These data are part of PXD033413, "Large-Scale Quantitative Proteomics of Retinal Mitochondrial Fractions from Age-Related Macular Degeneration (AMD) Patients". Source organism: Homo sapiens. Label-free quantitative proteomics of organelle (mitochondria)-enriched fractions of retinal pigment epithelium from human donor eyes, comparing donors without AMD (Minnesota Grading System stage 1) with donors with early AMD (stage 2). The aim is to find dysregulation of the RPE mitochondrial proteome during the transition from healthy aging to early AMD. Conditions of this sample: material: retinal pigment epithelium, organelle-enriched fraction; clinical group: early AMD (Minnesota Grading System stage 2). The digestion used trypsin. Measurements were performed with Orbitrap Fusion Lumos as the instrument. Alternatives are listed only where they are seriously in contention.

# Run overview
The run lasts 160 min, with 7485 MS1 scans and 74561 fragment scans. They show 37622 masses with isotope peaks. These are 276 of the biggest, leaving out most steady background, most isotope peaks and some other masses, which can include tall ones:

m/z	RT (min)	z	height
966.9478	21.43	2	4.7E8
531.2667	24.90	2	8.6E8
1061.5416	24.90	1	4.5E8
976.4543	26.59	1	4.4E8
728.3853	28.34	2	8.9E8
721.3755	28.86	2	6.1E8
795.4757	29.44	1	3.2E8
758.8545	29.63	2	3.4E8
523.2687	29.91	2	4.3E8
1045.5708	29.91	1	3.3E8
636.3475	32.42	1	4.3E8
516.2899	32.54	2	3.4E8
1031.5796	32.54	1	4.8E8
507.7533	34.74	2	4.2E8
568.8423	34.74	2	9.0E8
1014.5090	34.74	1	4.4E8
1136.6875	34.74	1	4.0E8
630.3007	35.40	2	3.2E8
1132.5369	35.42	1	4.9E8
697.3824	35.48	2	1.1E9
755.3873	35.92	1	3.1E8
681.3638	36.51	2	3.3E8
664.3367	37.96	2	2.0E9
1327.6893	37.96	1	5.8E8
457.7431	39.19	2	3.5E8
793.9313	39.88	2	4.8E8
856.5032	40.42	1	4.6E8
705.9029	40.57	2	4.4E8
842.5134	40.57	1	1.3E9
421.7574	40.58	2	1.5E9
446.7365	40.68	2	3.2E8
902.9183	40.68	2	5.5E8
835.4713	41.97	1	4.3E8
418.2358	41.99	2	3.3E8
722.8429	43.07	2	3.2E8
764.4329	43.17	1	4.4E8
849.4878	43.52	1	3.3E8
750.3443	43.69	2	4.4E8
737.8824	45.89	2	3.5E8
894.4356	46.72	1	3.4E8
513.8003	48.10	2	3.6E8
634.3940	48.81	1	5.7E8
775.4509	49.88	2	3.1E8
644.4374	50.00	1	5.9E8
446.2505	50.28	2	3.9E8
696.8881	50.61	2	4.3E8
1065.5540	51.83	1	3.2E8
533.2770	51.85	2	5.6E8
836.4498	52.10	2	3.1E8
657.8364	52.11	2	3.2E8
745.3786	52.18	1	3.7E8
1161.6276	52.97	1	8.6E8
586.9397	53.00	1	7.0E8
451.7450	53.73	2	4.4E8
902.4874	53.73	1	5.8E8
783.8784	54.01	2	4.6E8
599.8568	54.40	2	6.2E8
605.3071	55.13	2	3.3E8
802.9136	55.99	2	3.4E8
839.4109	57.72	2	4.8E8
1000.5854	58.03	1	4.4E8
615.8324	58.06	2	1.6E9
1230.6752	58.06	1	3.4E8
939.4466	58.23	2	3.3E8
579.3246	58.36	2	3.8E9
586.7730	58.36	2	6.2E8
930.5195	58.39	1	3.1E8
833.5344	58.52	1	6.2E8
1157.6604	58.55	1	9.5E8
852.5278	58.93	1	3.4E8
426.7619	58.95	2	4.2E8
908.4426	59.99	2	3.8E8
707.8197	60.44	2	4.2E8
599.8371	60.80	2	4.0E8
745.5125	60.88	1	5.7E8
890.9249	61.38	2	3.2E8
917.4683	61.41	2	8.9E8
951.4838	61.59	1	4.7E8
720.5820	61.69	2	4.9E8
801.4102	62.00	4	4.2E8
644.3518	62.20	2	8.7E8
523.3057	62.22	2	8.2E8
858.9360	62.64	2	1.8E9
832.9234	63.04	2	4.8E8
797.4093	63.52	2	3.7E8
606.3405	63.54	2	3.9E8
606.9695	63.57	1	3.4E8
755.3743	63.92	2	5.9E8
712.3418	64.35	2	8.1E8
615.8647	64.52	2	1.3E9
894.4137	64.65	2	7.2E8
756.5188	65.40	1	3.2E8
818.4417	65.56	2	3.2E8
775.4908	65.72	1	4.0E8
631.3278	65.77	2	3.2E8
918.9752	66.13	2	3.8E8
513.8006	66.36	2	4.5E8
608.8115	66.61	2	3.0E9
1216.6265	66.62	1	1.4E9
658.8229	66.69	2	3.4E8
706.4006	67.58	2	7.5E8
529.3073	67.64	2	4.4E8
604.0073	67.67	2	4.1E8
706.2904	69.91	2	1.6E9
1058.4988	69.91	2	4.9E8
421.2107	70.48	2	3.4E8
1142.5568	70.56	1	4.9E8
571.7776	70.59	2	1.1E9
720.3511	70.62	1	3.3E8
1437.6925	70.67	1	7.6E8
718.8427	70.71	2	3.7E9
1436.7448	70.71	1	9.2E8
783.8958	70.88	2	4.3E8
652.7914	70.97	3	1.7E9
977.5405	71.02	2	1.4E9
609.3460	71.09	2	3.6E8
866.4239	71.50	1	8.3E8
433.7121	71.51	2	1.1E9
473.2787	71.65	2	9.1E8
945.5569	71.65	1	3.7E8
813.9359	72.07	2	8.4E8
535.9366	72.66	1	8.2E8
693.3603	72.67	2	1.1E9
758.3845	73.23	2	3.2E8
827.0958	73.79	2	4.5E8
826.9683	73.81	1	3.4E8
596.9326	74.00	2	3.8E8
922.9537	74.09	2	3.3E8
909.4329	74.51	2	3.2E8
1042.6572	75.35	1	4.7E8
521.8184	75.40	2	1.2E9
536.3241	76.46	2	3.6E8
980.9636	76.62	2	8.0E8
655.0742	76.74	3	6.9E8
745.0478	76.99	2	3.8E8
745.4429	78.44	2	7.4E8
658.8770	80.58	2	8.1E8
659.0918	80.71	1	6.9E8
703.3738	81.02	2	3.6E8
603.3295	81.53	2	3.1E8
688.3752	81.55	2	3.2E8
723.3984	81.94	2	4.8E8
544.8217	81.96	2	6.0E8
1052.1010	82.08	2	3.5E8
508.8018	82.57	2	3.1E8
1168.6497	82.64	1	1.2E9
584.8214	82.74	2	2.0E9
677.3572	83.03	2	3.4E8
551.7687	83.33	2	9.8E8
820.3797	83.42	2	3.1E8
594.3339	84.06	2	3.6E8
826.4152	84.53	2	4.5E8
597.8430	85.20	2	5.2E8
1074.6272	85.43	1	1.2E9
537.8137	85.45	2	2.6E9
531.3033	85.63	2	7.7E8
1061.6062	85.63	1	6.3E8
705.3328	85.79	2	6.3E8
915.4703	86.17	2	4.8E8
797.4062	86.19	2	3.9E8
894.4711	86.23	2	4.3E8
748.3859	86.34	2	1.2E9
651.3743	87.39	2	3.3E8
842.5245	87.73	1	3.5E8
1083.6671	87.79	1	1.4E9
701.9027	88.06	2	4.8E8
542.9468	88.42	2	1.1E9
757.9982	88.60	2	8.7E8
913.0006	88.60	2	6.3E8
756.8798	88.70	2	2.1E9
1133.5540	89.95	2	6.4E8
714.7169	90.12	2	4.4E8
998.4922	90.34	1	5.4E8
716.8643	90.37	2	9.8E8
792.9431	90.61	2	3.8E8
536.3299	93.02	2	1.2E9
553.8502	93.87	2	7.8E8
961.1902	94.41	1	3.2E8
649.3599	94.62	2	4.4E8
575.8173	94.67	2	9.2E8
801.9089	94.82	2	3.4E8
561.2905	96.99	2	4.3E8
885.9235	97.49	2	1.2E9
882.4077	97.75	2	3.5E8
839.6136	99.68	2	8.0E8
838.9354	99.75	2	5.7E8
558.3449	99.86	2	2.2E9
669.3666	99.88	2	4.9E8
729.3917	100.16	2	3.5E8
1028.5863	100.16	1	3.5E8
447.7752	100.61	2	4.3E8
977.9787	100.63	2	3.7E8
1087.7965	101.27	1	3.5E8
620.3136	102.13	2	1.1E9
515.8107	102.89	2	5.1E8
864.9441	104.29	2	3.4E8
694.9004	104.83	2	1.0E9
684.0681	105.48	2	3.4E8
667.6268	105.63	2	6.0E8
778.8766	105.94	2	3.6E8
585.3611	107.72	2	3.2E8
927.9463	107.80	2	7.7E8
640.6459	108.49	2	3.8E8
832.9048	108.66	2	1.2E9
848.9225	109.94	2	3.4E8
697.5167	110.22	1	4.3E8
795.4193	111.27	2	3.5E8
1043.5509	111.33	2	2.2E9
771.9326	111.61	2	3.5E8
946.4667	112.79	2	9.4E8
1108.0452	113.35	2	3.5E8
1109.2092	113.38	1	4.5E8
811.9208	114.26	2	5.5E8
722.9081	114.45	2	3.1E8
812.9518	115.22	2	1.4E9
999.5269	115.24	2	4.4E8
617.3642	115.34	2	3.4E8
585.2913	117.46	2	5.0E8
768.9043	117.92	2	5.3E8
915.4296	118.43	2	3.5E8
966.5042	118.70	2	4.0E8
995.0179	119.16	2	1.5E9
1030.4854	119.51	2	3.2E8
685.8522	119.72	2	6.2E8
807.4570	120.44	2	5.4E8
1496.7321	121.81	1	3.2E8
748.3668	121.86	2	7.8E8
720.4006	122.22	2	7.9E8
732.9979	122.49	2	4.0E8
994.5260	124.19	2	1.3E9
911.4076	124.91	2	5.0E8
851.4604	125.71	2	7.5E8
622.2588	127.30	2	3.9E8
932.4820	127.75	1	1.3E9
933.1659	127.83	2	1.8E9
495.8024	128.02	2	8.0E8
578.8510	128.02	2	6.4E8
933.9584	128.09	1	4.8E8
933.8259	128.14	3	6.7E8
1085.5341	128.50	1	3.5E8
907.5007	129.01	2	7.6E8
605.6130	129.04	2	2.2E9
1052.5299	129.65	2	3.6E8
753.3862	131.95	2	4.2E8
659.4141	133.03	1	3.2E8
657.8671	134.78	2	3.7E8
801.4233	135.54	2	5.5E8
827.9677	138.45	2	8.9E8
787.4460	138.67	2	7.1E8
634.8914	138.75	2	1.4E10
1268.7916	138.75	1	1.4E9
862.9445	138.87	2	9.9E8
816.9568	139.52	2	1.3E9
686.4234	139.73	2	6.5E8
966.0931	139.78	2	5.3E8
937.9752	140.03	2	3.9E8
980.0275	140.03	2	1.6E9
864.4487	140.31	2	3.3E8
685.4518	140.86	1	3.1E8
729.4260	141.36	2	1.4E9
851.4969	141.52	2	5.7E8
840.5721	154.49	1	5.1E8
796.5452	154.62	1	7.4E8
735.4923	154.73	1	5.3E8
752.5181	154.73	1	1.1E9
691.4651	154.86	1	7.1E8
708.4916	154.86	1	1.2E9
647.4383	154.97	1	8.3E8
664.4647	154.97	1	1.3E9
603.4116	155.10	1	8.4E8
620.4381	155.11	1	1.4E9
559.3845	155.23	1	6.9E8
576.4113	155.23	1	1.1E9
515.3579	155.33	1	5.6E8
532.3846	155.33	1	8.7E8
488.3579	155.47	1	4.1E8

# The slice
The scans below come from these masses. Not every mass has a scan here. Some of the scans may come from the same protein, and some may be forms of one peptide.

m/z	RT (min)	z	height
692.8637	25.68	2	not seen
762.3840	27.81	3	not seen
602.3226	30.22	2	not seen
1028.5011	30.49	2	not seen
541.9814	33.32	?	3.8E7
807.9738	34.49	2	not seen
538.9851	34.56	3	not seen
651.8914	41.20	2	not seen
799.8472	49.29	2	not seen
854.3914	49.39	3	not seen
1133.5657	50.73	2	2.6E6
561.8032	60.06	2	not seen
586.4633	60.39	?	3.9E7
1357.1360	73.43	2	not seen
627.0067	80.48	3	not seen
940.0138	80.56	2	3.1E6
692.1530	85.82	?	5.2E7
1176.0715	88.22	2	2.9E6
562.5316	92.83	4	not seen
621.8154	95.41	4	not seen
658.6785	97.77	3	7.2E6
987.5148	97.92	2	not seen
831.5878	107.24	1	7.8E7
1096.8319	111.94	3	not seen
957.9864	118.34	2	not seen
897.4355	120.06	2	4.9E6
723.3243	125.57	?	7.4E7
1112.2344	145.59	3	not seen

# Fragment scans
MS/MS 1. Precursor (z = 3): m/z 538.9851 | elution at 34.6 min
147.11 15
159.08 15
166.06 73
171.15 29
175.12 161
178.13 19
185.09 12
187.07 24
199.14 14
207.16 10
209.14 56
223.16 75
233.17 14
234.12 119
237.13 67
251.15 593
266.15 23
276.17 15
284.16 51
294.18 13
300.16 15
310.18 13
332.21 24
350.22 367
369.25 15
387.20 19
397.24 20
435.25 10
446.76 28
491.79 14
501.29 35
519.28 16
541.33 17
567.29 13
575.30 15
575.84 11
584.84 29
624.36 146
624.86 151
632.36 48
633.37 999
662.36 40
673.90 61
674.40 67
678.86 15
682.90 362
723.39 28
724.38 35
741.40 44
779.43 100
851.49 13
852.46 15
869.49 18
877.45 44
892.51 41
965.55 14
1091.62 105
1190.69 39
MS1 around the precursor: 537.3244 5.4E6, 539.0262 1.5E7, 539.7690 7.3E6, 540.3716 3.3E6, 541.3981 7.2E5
Peak annotations: 175.12 -> y1+ +R | 387.20 -> y3+ +PD | 741.40 -> y6+ +PTR | 869.49 -> y7+ +K | 435.25 -> y7++ | 491.79 -> y8++ +I | 541.33 -> y9++ +V | 584.84 -> y10++ +S | 682.90 -> y12++ +VP | 501.29 -> y13+++ +H | 251.15 -> b2+ +LH | 350.22 -> b3+ +V | 633.37 -> b6+ +PSV | 723.39 -> y6-H2O+ | 724.38 -> y6-NH3+ | 851.49 -> y7-H2O+ | 852.46 -> y7-NH3+ | 965.55 -> y8-NH3+ | 575.84 -> y10-H2O++ | 624.36 -> y11-H2O++ | 673.90 -> y12-H2O++ | 674.40 -> y12-NH3++ | 332.21 -> b3-H2O+ | 223.16 -> a2+ | 185.09 -> internal PS | 209.14 -> internal HV-CO | 237.13 -> internal HV | 266.15 -> internal VPS-H2O | 284.16 -> internal VPS | 397.24 -> internal PSVI | 567.29 -> internal PTRPD | 624.86 -> y11-H2O++ M+1
First choice: LHVPSVIKPTRPDR
Conf.: almost certain
Source protein: Electrogenic sodium bicarbonate cotransporter 4 (SLC4A5, Q9BY07)

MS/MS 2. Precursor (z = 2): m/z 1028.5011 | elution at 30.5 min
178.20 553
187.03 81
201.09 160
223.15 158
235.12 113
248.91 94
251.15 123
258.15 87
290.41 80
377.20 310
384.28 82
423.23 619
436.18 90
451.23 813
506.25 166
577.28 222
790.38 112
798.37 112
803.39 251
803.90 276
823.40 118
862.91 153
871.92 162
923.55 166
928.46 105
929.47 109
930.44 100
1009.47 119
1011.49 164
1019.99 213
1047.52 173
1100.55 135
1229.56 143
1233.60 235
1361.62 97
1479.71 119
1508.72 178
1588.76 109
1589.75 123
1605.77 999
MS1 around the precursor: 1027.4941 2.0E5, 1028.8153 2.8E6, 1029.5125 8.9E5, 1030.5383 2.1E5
Peak annotations: 377.20 -> y3+ +TEK | 506.25 -> y4+ +E | 577.28 -> y5+ +A | 790.38 -> y7+ +NV | 1047.52 -> y9+ +KE | 1233.60 -> y11+ +GE | 1508.72 -> y13+ +FQ | 1605.77 -> y14+ +P | 803.39 -> y14++ | 871.92 -> y15++ +H | 928.46 -> y16++ +I | 201.09 -> b2+ +AE | 451.23 -> b4+ +IH | 823.40 -> b7+ +PFQ | 1009.47 -> b9+ +GE | 1479.71 -> b13+ | 258.15 -> y2-H2O+ | 1588.76 -> y14-NH3+ | 862.91 -> y15-H2O++ | 423.23 -> a4+ | 1019.99 -> p-NH3++ | 223.15 -> internal IH-CO | 235.12 -> internal HP | 251.15 -> internal IH | 803.90 -> y14++ M+1 | 1589.75 -> y14-NH3+ M+1
First choice: AEIHPFQGEKENVAETEK
Conf.: almost certain
Source protein: Protein MGARP (MGARP, Q8TDB4)

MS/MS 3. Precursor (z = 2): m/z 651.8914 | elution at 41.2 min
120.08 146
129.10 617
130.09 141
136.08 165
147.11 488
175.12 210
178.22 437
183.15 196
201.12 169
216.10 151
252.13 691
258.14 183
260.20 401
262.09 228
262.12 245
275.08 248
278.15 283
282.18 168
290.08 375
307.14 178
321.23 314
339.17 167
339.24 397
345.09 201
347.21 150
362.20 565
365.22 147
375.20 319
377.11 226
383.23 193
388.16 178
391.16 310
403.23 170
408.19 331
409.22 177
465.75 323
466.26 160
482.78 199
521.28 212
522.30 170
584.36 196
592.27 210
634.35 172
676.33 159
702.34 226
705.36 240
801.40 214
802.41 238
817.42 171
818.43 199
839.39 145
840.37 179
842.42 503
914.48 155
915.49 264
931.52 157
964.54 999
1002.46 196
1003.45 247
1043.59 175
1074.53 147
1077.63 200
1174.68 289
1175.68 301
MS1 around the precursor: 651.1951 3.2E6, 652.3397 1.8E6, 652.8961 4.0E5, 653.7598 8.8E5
Peak annotations: 147.11 -> y1+ +K | 260.20 -> y2+ +L | 964.54 -> y8+ | 482.78 -> y8++ | 1077.63 -> y9+ +I | 1174.68 -> y10+ +P | 339.24 -> b3+ +KPI | 817.42 -> b7+ | 409.22 -> b7++ | 465.75 -> b8++ +L | 1043.59 -> b9+ +I | 522.30 -> b9++ | 129.10 -> y1-H2O+ | 130.09 -> y1-NH3+ | 321.23 -> b3-H2O+ | 592.27 -> internal PDEHL | 705.36 -> internal PDEHLI | 1175.68 -> y10+ M+1
First choice: KPIPDEHLILK
Conf.: almost certain
Source protein: Protein transport protein Sec31A (SEC31A, O94979)

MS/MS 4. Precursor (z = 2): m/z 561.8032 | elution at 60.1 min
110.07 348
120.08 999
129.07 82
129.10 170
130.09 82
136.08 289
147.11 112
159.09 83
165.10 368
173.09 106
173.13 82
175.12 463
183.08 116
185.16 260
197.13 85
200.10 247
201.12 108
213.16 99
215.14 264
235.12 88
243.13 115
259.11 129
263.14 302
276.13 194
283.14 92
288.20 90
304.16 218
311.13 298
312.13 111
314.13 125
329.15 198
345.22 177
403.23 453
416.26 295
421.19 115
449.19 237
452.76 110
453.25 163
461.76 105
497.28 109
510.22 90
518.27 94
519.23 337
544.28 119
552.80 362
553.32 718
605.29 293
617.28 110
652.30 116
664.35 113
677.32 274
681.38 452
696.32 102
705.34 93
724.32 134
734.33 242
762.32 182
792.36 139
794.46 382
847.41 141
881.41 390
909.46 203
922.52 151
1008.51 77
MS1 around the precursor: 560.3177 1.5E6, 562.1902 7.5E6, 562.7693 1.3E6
Peak annotations: 175.12 -> y1+ +R | 288.20 -> y2+ +L | 345.22 -> y3+ +G | 416.26 -> y4+ +A | 553.32 -> y5+ +H | 681.38 -> y6+ +Q | 794.46 -> y7+ +L | 922.52 -> y8+ +Q | 461.76 -> y8++ | 497.28 -> y9++ +A | 329.15 -> b3+ +EAQ | 664.35 -> y6-NH3+ | 453.25 -> y8-NH3++ | 183.08 -> b2-H2O+ | 311.13 -> b3-H2O+ | 173.09 -> a2+ | 552.80 -> p-H2O++ | 110.07 -> H immonium
First choice: EAQLQHAGLR
Conf.: almost certain
Source protein: GDH/6PGL endoplasmic bifunctional protein (H6PD, O95479)

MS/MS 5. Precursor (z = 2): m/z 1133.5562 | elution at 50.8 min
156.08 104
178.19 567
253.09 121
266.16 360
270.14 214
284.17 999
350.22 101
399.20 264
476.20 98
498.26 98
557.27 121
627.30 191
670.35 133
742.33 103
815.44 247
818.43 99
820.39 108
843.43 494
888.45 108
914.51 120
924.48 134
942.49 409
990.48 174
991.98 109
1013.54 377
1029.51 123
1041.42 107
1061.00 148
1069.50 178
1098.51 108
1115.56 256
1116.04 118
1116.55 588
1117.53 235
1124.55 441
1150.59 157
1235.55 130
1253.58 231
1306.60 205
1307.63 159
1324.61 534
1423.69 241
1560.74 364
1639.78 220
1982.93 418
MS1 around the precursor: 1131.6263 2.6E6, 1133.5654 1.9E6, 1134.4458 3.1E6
Peak annotations: 284.17 -> y2+ +HK | 399.20 -> y3+ +D | 498.26 -> y4+ +V | 627.30 -> y5+ +E | 742.33 -> y6+ +D | 1253.58 -> y11+ | 1324.61 -> y12+ +A | 1423.69 -> y13+ +V | 1560.74 -> y14+ +H | 843.43 -> b8+ | 942.49 -> b9+ +V | 1013.54 -> b10+ +A | 1150.59 -> b11+ +H | 1639.78 -> b16+ | 820.39 -> b16++ | 1982.93 -> b19+ +EVD | 991.98 -> b19++ | 266.16 -> y2-H2O+ | 1098.51 -> y10-H2O+ | 1235.55 -> y11-H2O+ | 1306.60 -> y12-H2O+ | 270.14 -> b3-H2O+ | 924.48 -> b9-H2O+ | 815.44 -> a8+ | 1124.55 -> p-H2O++ | 253.09 -> internal DH | 350.22 -> internal LHV
First choice: STVFGTLHVAHSSSLDEVDHK
Conf.: almost certain
Source protein: Stromal interaction molecule 2 (STIM2, Q9P246)

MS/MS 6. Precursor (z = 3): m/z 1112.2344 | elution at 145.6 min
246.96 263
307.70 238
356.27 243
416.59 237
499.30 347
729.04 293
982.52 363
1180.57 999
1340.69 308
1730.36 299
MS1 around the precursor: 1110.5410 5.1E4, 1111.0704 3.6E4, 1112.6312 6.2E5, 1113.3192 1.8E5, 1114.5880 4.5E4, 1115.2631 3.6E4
Peak annotations: 499.30 -> y4+ | 1180.57 -> y10+ | 982.52 -> b9+
First choice: NREDLIAGIDEFLDEVIVLPPGEWDPNIR
Conf.: about even
Source protein: Electrogenic sodium bicarbonate cotransporter 4 (SLC4A5, Q9BY07), if the peptide is right

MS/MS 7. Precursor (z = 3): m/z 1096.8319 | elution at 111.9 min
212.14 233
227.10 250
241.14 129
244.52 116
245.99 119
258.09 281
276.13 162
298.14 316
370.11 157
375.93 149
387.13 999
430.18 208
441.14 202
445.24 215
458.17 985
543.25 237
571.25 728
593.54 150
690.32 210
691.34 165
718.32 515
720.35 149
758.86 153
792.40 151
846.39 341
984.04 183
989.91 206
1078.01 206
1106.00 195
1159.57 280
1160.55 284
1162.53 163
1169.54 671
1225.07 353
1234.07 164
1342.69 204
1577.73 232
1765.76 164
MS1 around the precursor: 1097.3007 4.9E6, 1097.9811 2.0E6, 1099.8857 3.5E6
Peak annotations: no assignments
First choice: no confident match

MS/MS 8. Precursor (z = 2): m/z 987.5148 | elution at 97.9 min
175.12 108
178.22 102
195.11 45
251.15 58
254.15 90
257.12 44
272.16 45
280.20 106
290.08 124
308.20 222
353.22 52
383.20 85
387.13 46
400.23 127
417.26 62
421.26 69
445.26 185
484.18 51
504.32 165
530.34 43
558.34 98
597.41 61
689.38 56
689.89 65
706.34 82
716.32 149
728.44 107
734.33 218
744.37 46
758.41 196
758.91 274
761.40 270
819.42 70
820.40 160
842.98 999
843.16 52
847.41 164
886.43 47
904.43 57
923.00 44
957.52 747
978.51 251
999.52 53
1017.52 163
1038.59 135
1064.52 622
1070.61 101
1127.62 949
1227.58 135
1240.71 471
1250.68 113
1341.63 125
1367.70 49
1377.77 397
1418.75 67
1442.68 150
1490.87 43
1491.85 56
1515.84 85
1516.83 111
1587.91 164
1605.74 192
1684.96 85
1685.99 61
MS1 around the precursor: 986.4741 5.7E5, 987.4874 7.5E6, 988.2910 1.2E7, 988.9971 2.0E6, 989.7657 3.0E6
Peak annotations: 175.12 -> y1+ +R | 400.23 -> y3+ +PQ | 761.40 -> y6+ +PTY | 957.52 -> y8+ +PV | 1070.61 -> y9+ +L | 1127.62 -> y10+ +G | 1240.71 -> y11+ +I | 1377.77 -> y12+ +H | 689.38 -> y12++ | 1587.91 -> y14+ +PI | 1684.96 -> y15+ +P | 842.98 -> y15++ | 923.00 -> y16++ +C(+57.02) | 290.08 -> b2+ +EC(+57.02) | 387.13 -> b3+ +P | 484.18 -> b4+ +P | 734.33 -> b6+ +IH | 847.41 -> b7+ +I | 904.43 -> b8+ +G | 1017.52 -> b9+ +L | 383.20 -> y3-NH3+ | 744.37 -> y6-NH3+ | 716.32 -> b6-H2O+ | 886.43 -> b8-H2O+ | 999.52 -> b9-H2O+ | 706.34 -> a6+ | 819.42 -> a7+ | 978.51 -> p-H2O++ | 195.11 -> internal PP | 251.15 -> internal IH | 308.20 -> internal PPI | 421.26 -> internal IHIG | 445.26 -> internal PPIH | 558.34 -> internal PPIHI | 689.89 -> y12++ M+1
First choice: EC(+57.02)PPIHIGLPVPTYPQR
Conf.: almost certain
Source protein: Electrogenic sodium bicarbonate cotransporter 4 (SLC4A5, Q9BY07)
Likely co-fragmented peptide: GQAAQPEPSTGFTATPPAPDSPQEPLVLR [z=3] - 257.12 -> b3+ | 597.41 -> y5+ | 1038.59 -> y9+ | 1250.68 -> y11+

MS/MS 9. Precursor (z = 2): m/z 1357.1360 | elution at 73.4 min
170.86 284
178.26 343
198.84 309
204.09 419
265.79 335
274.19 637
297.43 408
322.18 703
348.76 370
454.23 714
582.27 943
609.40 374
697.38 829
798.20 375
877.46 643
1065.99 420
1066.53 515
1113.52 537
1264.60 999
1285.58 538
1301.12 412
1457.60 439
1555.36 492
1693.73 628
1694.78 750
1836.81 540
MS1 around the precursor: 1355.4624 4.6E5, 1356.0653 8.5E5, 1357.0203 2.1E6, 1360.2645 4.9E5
Peak annotations: 1285.58 -> y10+ | 1457.60 -> y12+ +GD | 1693.73 -> y14+ +HV | 1065.99 -> y19++ | 1264.60 -> y22++ +HME | 322.18 -> b3+ +LAH | 582.27 -> b5+ +ME | 877.46 -> b8+ +PVV
First choice: LAHMEPVVAAHVGDNYLC(+57.02)DYQGPR isolated at M+1
Conf.: highly likely
Source protein: Haloacid dehalogenase-like hydrolase domain-containing protein 3 (HDHD3, Q9BSH5)

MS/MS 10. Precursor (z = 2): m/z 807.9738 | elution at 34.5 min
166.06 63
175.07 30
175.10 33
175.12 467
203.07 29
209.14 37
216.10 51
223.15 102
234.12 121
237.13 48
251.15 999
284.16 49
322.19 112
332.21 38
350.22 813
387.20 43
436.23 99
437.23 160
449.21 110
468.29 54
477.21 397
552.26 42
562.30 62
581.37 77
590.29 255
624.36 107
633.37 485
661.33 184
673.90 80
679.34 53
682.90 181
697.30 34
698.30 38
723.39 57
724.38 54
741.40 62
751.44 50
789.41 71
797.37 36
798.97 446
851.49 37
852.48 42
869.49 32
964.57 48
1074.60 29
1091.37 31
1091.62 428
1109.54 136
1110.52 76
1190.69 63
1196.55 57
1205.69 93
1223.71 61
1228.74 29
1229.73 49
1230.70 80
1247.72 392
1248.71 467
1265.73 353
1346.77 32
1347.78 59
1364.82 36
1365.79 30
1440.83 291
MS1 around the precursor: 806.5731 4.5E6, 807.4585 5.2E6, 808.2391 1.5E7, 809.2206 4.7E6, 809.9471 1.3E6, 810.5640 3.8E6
The same neutral mass as scan 1, at another charge and at about the same time. The peaks in common include that scan's b2+, b3+, b6+, y1+, y3+, y6+, y7+ and y12++.
Peak annotations: 175.12 -> y1+ +R | 387.20 -> y3+ +PD | 741.40 -> y6+ +PTR | 869.49 -> y7+ +K | 1265.73 -> y11+ | 682.90 -> y12++ +V | 751.44 -> y13++ +H | 251.15 -> b2+ +LH | 350.22 -> b3+ +V | 633.37 -> b6+ +PSV | 1228.74 -> b11+ | 1440.83 -> b13+ +PD | 723.39 -> y6-H2O+ | 724.38 -> y6-NH3+ | 964.57 -> y8-H2O+ | 1247.72 -> y11-H2O+ | 1248.71 -> y11-NH3+ | 624.36 -> y11-H2O++ | 1347.78 -> y12-NH3+ | 673.90 -> y12-H2O++ | 332.21 -> b3-H2O+ | 223.15 -> a2+ | 798.97 -> p-H2O++ | 209.14 -> internal HV-CO | 237.13 -> internal HV | 284.16 -> internal VPS
First choice: LHVPSVIKPTRPDR
Conf.: almost certain
Source protein: Electrogenic sodium bicarbonate cotransporter 4 (SLC4A5, Q9BY07)

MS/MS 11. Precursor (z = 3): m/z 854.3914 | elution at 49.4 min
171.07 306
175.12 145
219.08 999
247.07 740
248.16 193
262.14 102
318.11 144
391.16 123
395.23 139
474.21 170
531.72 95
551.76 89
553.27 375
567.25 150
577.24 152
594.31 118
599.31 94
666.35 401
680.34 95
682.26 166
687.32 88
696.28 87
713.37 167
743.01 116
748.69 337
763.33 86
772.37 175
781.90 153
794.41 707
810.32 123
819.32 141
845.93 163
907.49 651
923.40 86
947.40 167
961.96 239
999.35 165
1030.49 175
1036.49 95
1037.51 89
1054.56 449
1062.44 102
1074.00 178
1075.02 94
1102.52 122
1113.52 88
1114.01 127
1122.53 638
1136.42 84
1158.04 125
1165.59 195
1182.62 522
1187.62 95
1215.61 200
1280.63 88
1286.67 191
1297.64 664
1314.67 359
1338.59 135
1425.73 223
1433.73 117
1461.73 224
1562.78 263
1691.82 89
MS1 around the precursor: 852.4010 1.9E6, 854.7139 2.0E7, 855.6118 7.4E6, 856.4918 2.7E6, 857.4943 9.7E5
Peak annotations: 175.12 -> y1+ +R | 553.27 -> y4+ +SQY | 666.35 -> y5+ +L | 794.41 -> y6+ +Q | 907.49 -> y7+ +L | 1054.56 -> y8+ +F | 1182.62 -> y9+ +Q | 1297.64 -> y10+ +D | 1425.73 -> y11+ +K | 713.37 -> y11++ | 1562.78 -> y12+ +H | 781.90 -> y12++ | 961.96 -> y15++ +C(+57.02)AE | 1030.49 -> y16++ +H | 1074.00 -> y17++ +S | 1122.53 -> y18++ +P | 748.69 -> y18+++ | 1158.04 -> y19++ +A | 772.37 -> y19+++ | 247.07 -> b2+ +DM | 318.11 -> b3+ +A | 999.35 -> b9+ | 1136.42 -> b10+ +H | 1165.59 -> y9-NH3+ | 1280.63 -> y10-NH3+ | 1113.52 -> y18-H2O++ | 1114.01 -> y18-NH3++ | 819.32 -> b14-NH3++ | 219.08 -> a2+ | 391.16 -> internal DQF | 682.26 -> internal PSHC(+57.02)AE
First choice: DMAPSHC(+57.02)AEHKDQFLQLSQYR
Conf.: almost certain
Source protein: GDH/6PGL endoplasmic bifunctional protein (H6PD, O95479)
Likely co-fragmented peptide: VFEGNRPTNSIVFTK [z=2] - 248.16 -> y2+ | 395.23 -> y3+ | 1102.52 -> b10+ | 1215.61 -> b11+ | 1314.67 -> b12+ | 1461.73 -> b13+

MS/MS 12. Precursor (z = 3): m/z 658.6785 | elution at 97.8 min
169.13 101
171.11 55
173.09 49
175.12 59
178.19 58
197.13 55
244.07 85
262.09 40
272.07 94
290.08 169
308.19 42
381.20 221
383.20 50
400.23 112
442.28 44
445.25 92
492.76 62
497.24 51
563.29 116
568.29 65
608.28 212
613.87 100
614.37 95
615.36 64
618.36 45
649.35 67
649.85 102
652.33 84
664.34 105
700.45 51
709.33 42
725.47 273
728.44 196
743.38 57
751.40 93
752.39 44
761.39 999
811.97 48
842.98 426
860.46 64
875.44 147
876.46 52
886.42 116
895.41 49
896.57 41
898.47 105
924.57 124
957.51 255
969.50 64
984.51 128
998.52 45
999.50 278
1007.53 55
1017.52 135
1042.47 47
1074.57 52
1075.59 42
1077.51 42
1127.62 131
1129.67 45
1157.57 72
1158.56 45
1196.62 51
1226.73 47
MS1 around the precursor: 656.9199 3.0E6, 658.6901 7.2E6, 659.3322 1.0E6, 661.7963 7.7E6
Same neutral mass as scan 8, in a different charge state and at about the same time. The peaks in common include that scan's b2+, b9+, y1+, y3+, y6+, y8+, y10+ and y15++.
Peak annotations: 175.12 -> y1+ +R | 400.23 -> y3+ +PQ | 563.29 -> y4+ +Y | 664.34 -> y5+ +T | 761.39 -> y6+ +P | 381.20 -> y6++ | 860.46 -> y7+ +V | 957.51 -> y8+ +P | 1127.62 -> y10+ +GL | 842.98 -> y15++ | 290.08 -> b2+ +EC(+57.02) | 1017.52 -> b9+ | 383.20 -> y3-NH3+ | 743.38 -> y6-H2O+ | 272.07 -> b2-H2O+ | 886.42 -> b8-H2O+ | 999.50 -> b9-H2O+ | 262.09 -> a2+ | 169.13 -> internal PV-CO | 171.11 -> internal IG | 197.13 -> internal PV | 445.25 -> internal PPIH | 615.36 -> internal PPIHIG
First choice: EC(+57.02)PPIHIGLPVPTYPQR
Conf.: almost certain
Source protein: Electrogenic sodium bicarbonate cotransporter 4 (SLC4A5, Q9BY07)

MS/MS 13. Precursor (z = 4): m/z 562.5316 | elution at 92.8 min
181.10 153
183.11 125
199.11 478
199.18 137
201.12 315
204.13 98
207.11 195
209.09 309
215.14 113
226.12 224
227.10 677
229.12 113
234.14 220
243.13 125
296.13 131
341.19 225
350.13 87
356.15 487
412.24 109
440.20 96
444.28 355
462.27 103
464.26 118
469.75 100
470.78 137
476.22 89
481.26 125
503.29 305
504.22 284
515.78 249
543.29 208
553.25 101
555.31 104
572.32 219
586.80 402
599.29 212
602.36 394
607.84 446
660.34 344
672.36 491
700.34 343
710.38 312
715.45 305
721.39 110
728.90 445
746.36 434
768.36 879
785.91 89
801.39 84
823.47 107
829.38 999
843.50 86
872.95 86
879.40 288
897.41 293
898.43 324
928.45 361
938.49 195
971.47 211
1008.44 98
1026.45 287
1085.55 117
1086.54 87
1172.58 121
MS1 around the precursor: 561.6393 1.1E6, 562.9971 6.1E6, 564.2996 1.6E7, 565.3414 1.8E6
Peak annotations: 234.14 -> y2+ +SK | 444.28 -> y4+ +PL | 710.38 -> y6+ +HE | 823.47 -> y7+ +L | 412.24 -> y7++ | 938.49 -> y8+ +D | 469.75 -> y8++ | 1085.55 -> y9+ +F | 543.29 -> y9++ | 1172.58 -> y10+ +S | 586.80 -> y10++ | 660.34 -> y11++ +F | 209.09 -> b2+ +(-18.01)-EP | 504.22 -> b5+ +SAH | 700.34 -> b7+ +PV | 829.38 -> b8+ +E | 928.45 -> b9+ +V | 555.31 -> y5-H2O+ | 181.10 -> a2+ | 476.22 -> a5+ | 801.39 -> a8+ | 296.13 -> internal SAH | 350.13 -> internal SFD
First choice: (-18.01)-EPSAHPVEVFSFDLHEPLSK
Conf.: about even
Source protein: Endosomal/lysosomal proton channel TMEM175 (TMEM175, Q9BSA9), if the peptide is right

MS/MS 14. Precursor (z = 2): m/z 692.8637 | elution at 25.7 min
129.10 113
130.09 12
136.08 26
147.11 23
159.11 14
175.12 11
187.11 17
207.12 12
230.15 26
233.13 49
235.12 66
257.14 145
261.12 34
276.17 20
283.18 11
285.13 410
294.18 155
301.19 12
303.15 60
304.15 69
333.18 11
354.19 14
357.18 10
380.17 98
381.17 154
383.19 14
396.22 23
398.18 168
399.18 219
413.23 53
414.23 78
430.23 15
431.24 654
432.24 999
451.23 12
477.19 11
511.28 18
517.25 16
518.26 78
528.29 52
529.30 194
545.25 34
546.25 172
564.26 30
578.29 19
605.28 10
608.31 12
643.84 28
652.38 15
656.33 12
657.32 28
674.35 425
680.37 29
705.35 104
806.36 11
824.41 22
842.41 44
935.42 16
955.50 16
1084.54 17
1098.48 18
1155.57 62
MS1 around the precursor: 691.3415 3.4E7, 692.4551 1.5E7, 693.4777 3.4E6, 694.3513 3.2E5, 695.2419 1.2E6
Peak annotations: 147.11 -> y1+ +K | 333.18 -> y3+ +GE | 608.31 -> y5+ +FQ | 705.35 -> y6+ +P | 842.41 -> y7+ +H | 955.50 -> y8+ +I | 1084.54 -> y9+ +E | 1155.57 -> y10+ +A | 578.29 -> y10++ | 230.15 -> b2+ +TK | 301.19 -> b3+ +A | 430.23 -> b4+ +E | 680.37 -> b6+ +IH | 129.10 -> y1-H2O+ | 130.09 -> y1-NH3+ | 824.41 -> y7-H2O+ | 283.18 -> b3-H2O+
First choice: TKAEIHPFQGEK
Conf.: highly likely
Source protein: Protein MGARP (MGARP, Q8TDB4)

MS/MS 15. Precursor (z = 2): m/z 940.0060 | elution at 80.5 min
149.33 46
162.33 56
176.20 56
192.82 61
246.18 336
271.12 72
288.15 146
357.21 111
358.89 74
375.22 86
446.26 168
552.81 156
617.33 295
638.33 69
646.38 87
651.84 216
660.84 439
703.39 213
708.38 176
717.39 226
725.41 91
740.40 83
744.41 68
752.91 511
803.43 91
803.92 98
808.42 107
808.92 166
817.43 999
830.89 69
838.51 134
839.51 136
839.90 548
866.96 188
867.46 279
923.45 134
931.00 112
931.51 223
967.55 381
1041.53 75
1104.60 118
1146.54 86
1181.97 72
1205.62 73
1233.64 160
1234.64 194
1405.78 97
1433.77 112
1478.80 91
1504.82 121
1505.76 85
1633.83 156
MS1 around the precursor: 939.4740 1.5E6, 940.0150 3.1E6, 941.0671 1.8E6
Peak annotations: 246.18 -> y2+ +VK | 375.22 -> y3+ +E | 446.26 -> y4+ +A | 646.38 -> y6+ +SL | 1041.53 -> y9+ +EHE | 1478.80 -> y13+ | 288.15 -> b2+ +MR | 725.41 -> b6+ | 838.51 -> b7+ +L | 967.55 -> b8+ +E | 1104.60 -> b9+ +H | 552.81 -> b9++ | 1233.64 -> b10+ +E | 617.33 -> b10++ | 660.84 -> b11++ +S | 1433.77 -> b12+ +L | 717.39 -> b12++ | 1504.82 -> b13+ +A | 752.91 -> b13++ | 1633.83 -> b14+ +E | 817.43 -> b14++ | 866.96 -> b15++ +V | 357.21 -> y3-H2O+ | 271.12 -> b2-NH3+ | 708.38 -> b6-NH3+ | 651.84 -> b11-H2O++ | 808.42 -> b14-H2O++ | 808.92 -> b14-NH3++ | 931.00 -> p-H2O++ | 931.51 -> p-NH3++ | 839.51 -> b7+ M+1 | 867.46 -> b15++ M+1 | 1234.64 -> b10+ M+1
First choice: MRLPNLLEHESLAEVK
Conf.: almost certain
Source protein: Secreted frizzled-related protein 5 (SFRP5, Q5T4F7)

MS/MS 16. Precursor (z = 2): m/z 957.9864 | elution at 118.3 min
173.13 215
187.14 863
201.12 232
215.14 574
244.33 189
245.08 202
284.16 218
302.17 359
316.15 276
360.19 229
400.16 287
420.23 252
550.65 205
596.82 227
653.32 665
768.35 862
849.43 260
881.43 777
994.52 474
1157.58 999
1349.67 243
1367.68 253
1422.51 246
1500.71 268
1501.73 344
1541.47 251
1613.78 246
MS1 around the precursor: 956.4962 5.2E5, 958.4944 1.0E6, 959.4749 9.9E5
Peak annotations: 653.32 -> y6+ | 768.35 -> y7+ +D | 881.43 -> y8+ +I | 994.52 -> y9+ +L | 1157.58 -> y10+ +Y | 1500.71 -> y13+ +DEV | 1613.78 -> y14+ +L | 215.14 -> b2+ +TL | 302.17 -> b3+ +S | 1349.67 -> b12+ | 1367.68 -> y12-H2O+ | 284.16 -> b3-H2O+ | 187.14 -> a2+ | 173.13 -> internal LS-CO | 201.12 -> internal LS | 245.08 -> internal DE | 316.15 -> internal SLD
First choice: TLSLDEVYLIDSGAQYK
Conf.: almost certain
Source protein: Xaa-Pro aminopeptidase 1 (XPNPEP1, Q9NQW7)

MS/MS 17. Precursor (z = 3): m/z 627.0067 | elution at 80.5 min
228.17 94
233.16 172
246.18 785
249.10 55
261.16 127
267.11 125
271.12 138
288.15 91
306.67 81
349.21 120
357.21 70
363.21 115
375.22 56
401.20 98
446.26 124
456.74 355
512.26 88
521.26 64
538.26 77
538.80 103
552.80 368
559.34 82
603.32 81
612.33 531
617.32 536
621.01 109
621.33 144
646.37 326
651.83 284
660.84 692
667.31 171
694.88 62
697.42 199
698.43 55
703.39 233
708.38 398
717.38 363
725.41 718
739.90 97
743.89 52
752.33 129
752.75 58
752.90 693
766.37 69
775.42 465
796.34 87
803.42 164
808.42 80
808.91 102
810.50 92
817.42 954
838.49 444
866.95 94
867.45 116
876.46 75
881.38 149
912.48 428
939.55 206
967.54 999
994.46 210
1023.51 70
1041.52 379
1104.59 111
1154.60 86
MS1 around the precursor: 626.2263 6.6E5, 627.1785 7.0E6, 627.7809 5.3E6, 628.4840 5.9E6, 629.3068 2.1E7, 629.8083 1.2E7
Same neutral mass as scan 15, at another charge and at about the same time. Shared peaks include that scan's b12++, b13++, b14++, b15++, y2+, y4+, y6+ and y9+.
Peak annotations: 246.18 -> y2+ +VK | 446.26 -> y4+ +AE | 559.34 -> y5+ +L | 646.37 -> y6+ +S | 775.42 -> y7+ +E | 912.48 -> y8+ +H | 456.74 -> y8++ | 1041.52 -> y9+ +E | 521.26 -> y9++ | 1154.60 -> y10+ +L | 739.90 -> y13++ +PNL | 288.15 -> b2+ +MR | 612.33 -> b5+ +LPN | 306.67 -> b5++ | 725.41 -> b6+ +L | 363.21 -> b6++ | 838.49 -> b7+ +L | 967.54 -> b8+ +E | 1104.59 -> b9+ +H | 552.80 -> b9++ | 617.32 -> b10++ +E | 660.84 -> b11++ +S | 717.38 -> b12++ +L | 752.90 -> b13++ +A | 817.42 -> b14++ +E | 866.95 -> b15++ +V | 228.17 -> y2-H2O+ | 357.21 -> y3-H2O+ | 1023.51 -> y9-H2O+ | 512.26 -> y9-H2O++ | 271.12 -> b2-NH3+ | 708.38 -> b6-NH3+ | 651.83 -> b11-H2O++ | 743.89 -> b13-H2O++ | 808.42 -> b14-H2O++ | 808.91 -> b14-NH3++ | 697.42 -> a6+ | 810.50 -> a7+ | 939.55 -> a8+ | 621.01 -> p-H2O+++ | 621.33 -> p-NH3+++ | 249.10 -> internal EH-H2O | 267.11 -> internal EH | 401.20 -> internal ESLA | 867.45 -> b15++ M+1
First choice: MRLPNLLEHESLAEVK
Conf.: almost certain
Source protein: Secreted frizzled-related protein 5 (SFRP5, Q5T4F7)

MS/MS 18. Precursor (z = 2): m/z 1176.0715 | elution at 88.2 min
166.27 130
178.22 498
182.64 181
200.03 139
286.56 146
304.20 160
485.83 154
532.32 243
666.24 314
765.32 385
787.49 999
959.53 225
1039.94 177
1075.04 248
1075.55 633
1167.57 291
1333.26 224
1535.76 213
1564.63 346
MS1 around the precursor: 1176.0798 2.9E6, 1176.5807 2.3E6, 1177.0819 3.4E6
Peak annotations: 532.32 -> y4+ | 787.49 -> y6+ +VR | 959.53 -> y8+ +GD | 1075.04 -> y18++ | 666.24 -> b5+ | 765.32 -> b6+ +V | 1564.63 -> b14+ | 1167.57 -> p-NH3++
First choice: SDYYHVLEAANEGDVRPFIR
Conf.: highly likely
Source protein: Protein adenylyltransferase FICD (FICD, Q9BVA6)

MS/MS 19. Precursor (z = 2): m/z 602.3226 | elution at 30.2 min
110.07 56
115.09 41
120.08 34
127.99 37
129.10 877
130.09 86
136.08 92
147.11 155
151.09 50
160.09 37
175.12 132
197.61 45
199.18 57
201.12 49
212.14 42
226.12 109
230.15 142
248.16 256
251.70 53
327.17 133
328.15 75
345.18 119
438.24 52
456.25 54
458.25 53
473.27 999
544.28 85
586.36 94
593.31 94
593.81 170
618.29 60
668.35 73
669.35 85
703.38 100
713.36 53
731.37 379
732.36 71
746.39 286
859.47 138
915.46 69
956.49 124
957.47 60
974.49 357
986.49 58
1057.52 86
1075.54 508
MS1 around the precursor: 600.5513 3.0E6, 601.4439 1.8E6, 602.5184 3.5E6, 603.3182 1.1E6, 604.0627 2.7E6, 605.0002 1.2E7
Peak annotations: 147.11 -> y1+ +K | 248.16 -> y2+ +T | 473.27 -> y4+ +PQ | 586.36 -> y5+ +I | 746.39 -> y6+ +C(+57.02) | 859.47 -> y7+ +I | 974.49 -> y8+ +D | 1075.54 -> y9+ +T | 230.15 -> b2+ +KT | 345.18 -> b3+ +D | 618.29 -> b5+ +IC(+57.02) | 731.37 -> b6+ +I | 956.49 -> b8+ +PQ | 129.10 -> y1-H2O+ | 130.09 -> y1-NH3+ | 456.25 -> y4-NH3+ | 957.47 -> y8-NH3+ | 212.14 -> b2-H2O+ | 327.17 -> b3-H2O+ | 328.15 -> b3-NH3+ | 713.36 -> b6-H2O+ | 703.38 -> a6+ | 593.31 -> p-H2O++ | 593.81 -> p-NH3++ | 226.12 -> internal PQ
First choice: KTDIC(+57.02)IPQTK
Conf.: almost certain
Source protein: Calmegin (CLGN, O14967)

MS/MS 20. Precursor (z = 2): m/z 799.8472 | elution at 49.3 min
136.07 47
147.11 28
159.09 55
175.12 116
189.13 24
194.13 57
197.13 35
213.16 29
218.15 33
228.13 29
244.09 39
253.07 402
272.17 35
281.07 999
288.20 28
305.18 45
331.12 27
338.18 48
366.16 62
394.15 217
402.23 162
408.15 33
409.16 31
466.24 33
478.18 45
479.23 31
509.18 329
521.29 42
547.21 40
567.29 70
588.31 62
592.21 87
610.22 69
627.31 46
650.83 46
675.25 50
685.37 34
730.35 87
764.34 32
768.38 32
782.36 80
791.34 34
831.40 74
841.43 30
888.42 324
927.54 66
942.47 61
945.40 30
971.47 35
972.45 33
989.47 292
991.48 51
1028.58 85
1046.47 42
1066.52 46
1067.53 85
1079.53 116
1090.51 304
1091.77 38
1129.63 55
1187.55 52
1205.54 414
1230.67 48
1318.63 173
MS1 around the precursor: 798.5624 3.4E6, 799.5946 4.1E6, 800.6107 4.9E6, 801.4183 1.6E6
Peak annotations: 175.12 -> y1+ +R | 338.18 -> y2+ +Y | 466.24 -> y3+ +Q | 567.29 -> y4+ +T | 730.35 -> y5+ +Y | 831.40 -> y6+ +T | 888.42 -> y7+ +G | 989.47 -> y8+ +T | 1090.51 -> y9+ +T | 1205.54 -> y10+ +D | 1318.63 -> y11+ +L | 281.07 -> b2+ +C(+39.99)H | 394.15 -> b3+ +L | 509.18 -> b4+ +D | 610.22 -> b5+ +T | 972.45 -> y8-NH3+ | 592.21 -> b5-H2O+ | 253.07 -> a2+ | 366.16 -> a3+ | 791.34 -> p-NH3++ | 136.07 -> Y immonium
First choice: C(+39.99)HLDTTGTYTQYR
Conf.: more likely than not
Source protein: Integrin beta-4 (ITGB4, P16144), if the peptide is right

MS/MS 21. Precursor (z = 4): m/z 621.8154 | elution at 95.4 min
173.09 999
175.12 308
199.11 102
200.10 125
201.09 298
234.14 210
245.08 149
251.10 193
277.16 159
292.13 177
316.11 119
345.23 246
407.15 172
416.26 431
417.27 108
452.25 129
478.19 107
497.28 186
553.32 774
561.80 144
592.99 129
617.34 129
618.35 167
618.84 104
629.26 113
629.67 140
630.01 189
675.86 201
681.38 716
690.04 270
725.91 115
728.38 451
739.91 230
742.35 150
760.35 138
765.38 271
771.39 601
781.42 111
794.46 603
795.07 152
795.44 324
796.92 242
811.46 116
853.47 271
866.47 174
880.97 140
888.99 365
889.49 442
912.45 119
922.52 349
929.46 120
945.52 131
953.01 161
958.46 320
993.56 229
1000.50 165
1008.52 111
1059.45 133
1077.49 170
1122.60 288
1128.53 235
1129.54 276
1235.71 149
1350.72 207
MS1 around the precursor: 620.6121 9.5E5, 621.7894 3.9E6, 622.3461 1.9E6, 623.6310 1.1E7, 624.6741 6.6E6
Compared with scan 4, this peptide measures about 1361.64 Da heavier. The peaks in common include that scan's y1+, y3+, y4+, y5+, y6+, y7+, y8+ and y9++.
Peak annotations: 175.12 -> y1+ +R | 345.23 -> y3+ +GL | 416.26 -> y4+ +A | 553.32 -> y5+ +H | 277.16 -> y5++ | 681.38 -> y6+ +Q | 794.46 -> y7+ +L | 922.52 -> y8+ +Q | 993.56 -> y9+ +A | 497.28 -> y9++ | 1122.60 -> y10+ +E | 561.80 -> y10++ | 618.35 -> y11++ +I | 1350.72 -> y12+ +D | 675.86 -> y12++ | 739.91 -> y13++ +K | 796.92 -> y14++ +N | 853.47 -> y15++ +L | 888.99 -> y16++ +A | 592.99 -> y16+++ | 953.01 -> y17++ +Q | 690.04 -> y18+++ +Y | 728.38 -> y19+++ +D | 771.39 -> y20+++ +E | 795.07 -> y21+++ +A | 173.09 -> b2+ +TA | 200.10 -> internal QA | 201.09 -> internal AE | 245.08 -> internal ED | 292.13 -> internal YQ | 316.11 -> internal AED | 407.15 -> internal DYQ | 478.19 -> internal DYQA | 889.49 -> y16++ M+1
First choice: TAEDYQALNKDIEAQLQHAGLR
Conf.: almost certain
Source protein: GDH/6PGL endoplasmic bifunctional protein (H6PD, O95479)

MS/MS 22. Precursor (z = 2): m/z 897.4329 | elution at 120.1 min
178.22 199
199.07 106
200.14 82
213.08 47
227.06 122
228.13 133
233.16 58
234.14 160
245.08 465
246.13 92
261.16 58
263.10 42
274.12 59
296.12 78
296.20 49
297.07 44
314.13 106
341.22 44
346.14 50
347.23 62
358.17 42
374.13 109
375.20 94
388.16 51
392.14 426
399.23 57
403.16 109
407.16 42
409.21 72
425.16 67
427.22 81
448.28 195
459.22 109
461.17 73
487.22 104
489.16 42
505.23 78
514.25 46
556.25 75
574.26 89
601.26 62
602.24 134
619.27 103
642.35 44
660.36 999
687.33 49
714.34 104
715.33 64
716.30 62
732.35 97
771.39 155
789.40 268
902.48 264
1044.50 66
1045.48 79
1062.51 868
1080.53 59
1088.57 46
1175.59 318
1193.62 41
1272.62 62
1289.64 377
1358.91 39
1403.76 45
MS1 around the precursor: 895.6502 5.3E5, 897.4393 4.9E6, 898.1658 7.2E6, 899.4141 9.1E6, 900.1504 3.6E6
Peak annotations: 234.14 -> y2+ +SK | 347.23 -> y3+ +I | 448.28 -> y4+ +T | 660.36 -> y6+ +PD | 789.40 -> y7+ +E | 902.48 -> y8+ +I | 1062.51 -> y9+ +C(+57.02) | 1175.59 -> y10+ +I | 1289.64 -> y11+ +N | 245.08 -> b2+ +ED | 392.14 -> b3+ +F | 505.23 -> b4+ +L | 619.27 -> b5+ +N | 732.35 -> b6+ +I | 642.35 -> y6-H2O+ | 771.39 -> y7-H2O+ | 1044.50 -> y9-H2O+ | 1045.48 -> y9-NH3+ | 1272.62 -> y11-NH3+ | 227.06 -> b2-H2O+ | 374.13 -> b3-H2O+ | 487.22 -> b4-H2O+ | 601.26 -> b5-H2O+ | 602.24 -> b5-NH3+ | 714.34 -> b6-H2O+ | 715.33 -> b6-NH3+ | 200.14 -> internal LN-CO | 213.08 -> internal PD | 228.13 -> internal LN | 233.16 -> internal FL-CO | 246.13 -> internal IC(+57.02)-CO | 261.16 -> internal FL | 263.10 -> internal DF | 274.12 -> internal IC(+57.02) | 296.12 -> internal PDT-H2O | 314.13 -> internal PDT | 341.22 -> internal LNI | 375.20 -> internal FLN | 388.16 -> internal NIC(+57.02) | 403.16 -> internal C(+57.02)IE | 427.22 -> internal PDTI | 514.25 -> internal PDTIS
First choice: EDFLNIC(+57.02)IEPDTISK
Conf.: almost certain
Source protein: Acylglycerol kinase, mitochondrial (AGK, Q53H12)

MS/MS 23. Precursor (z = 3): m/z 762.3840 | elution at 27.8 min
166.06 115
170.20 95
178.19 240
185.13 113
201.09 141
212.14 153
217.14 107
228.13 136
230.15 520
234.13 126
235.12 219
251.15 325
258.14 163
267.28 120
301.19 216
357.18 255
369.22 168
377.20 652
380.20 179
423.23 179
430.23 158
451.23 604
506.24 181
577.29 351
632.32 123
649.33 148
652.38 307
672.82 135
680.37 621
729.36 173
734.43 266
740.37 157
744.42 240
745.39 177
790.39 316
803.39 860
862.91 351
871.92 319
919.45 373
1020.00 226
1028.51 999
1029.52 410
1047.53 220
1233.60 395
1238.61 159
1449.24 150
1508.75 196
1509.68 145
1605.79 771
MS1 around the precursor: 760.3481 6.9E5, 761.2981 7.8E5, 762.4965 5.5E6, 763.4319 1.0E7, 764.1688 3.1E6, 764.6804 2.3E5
Compared with scan 2, the neutral mass is about 229.14 Da heavier. The peaks in common include scan 2's y5+, y7+, y9+, y11+, y13+, y14+, y14++ and y15++. Moved by the same mass: that scan's b2+ to 430.23 (b4+ here), b4+ to 680.37 (b6+ here), b9+ to 1238.61 (b11+ here).
Peak annotations: 377.20 -> y3+ +TEK | 506.24 -> y4+ +E | 577.29 -> y5+ +A | 790.39 -> y7+ +NV | 919.45 -> y8+ +E | 1047.53 -> y9+ +K | 1233.60 -> y11+ +GE | 1508.75 -> y13+ +FQ | 1605.79 -> y14+ +P | 803.39 -> y14++ | 871.92 -> y15++ +H | 1028.51 -> y18++ +AEI | 230.15 -> b2+ +TK | 301.19 -> b3+ +A | 430.23 -> b4+ +E | 680.37 -> b6+ +IH | 1238.61 -> b11+ | 258.14 -> y2-H2O+ | 1029.52 -> y9-H2O+ | 672.82 -> y12-NH3++ | 862.91 -> y15-H2O++ | 1020.00 -> y18-NH3++ | 212.14 -> b2-H2O+ | 652.38 -> a6+ | 201.09 -> internal AE | 235.12 -> internal HP | 251.15 -> internal IH | 380.20 -> internal EIH | 451.23 -> internal AEIH
First choice: TKAEIHPFQGEKENVAETEK
Conf.: almost certain
Source protein: Protein MGARP (MGARP, Q8TDB4)

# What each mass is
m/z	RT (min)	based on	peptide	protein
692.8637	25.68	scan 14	TKAEIHPFQGEK	MGARP
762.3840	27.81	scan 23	TKAEIHPFQGEKENVAETEK	MGARP
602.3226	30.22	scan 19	KTDIC(+57.02)IPQTK	CLGN
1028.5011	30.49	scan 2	AEIHPFQGEKENVAETEK	MGARP
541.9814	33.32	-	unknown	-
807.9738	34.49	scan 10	LHVPSVIKPTRPDR	SLC4A5
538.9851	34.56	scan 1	LHVPSVIKPTRPDR	SLC4A5
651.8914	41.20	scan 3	KPIPDEHLILK	SEC31A
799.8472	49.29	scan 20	C(+39.99)HLDTTGTYTQYR (uncertain)	ITGB4, if the peptide is right
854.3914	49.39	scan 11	DMAPSHC(+57.02)AEHKDQFLQLSQYR	H6PD
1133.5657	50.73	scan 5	STVFGTLHVAHSSSLDEVDHK	STIM2
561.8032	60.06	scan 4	EAQLQHAGLR	H6PD
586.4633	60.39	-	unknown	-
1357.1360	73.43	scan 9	LAHMEPVVAAHVGDNYLC(+57.02)DYQGPR isolated at M+1	HDHD3
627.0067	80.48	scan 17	MRLPNLLEHESLAEVK	SFRP5
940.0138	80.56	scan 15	MRLPNLLEHESLAEVK	SFRP5
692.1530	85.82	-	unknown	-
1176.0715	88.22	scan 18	SDYYHVLEAANEGDVRPFIR	FICD
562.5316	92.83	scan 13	(-18.01)-EPSAHPVEVFSFDLHEPLSK (uncertain)	TMEM175, if the peptide is right
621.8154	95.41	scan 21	TAEDYQALNKDIEAQLQHAGLR	H6PD
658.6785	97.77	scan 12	EC(+57.02)PPIHIGLPVPTYPQR	SLC4A5
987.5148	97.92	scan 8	EC(+57.02)PPIHIGLPVPTYPQR	SLC4A5
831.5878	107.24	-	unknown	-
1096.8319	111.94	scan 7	unknown	-
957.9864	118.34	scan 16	TLSLDEVYLIDSGAQYK	XPNPEP1
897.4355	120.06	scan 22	EDFLNIC(+57.02)IEPDTISK	AGK
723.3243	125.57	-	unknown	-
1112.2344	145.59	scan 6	NREDLIAGIDEFLDEVIVLPPGEWDPNIR (uncertain)	SLC4A5, if the peptide is right

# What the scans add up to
- Scans 1, 8, 10 and 12: 2 peptides of Electrogenic sodium bicarbonate cotransporter 4 (SLC4A5, Q9BY07). These scans cover residues 27-43 and 804-817 of its 1137 residues. Scan 6 may belong here too.
- Scans 2, 14 and 23: 3 peptides of Protein MGARP (MGARP, Q8TDB4). These scans cover residues 85-104 of its 240 residues.
- Scans 4, 11 and 21: 3 peptides of GDH/6PGL endoplasmic bifunctional protein (H6PD, O95479). These scans cover residues 89-109 and 113-134 of its 791 residues.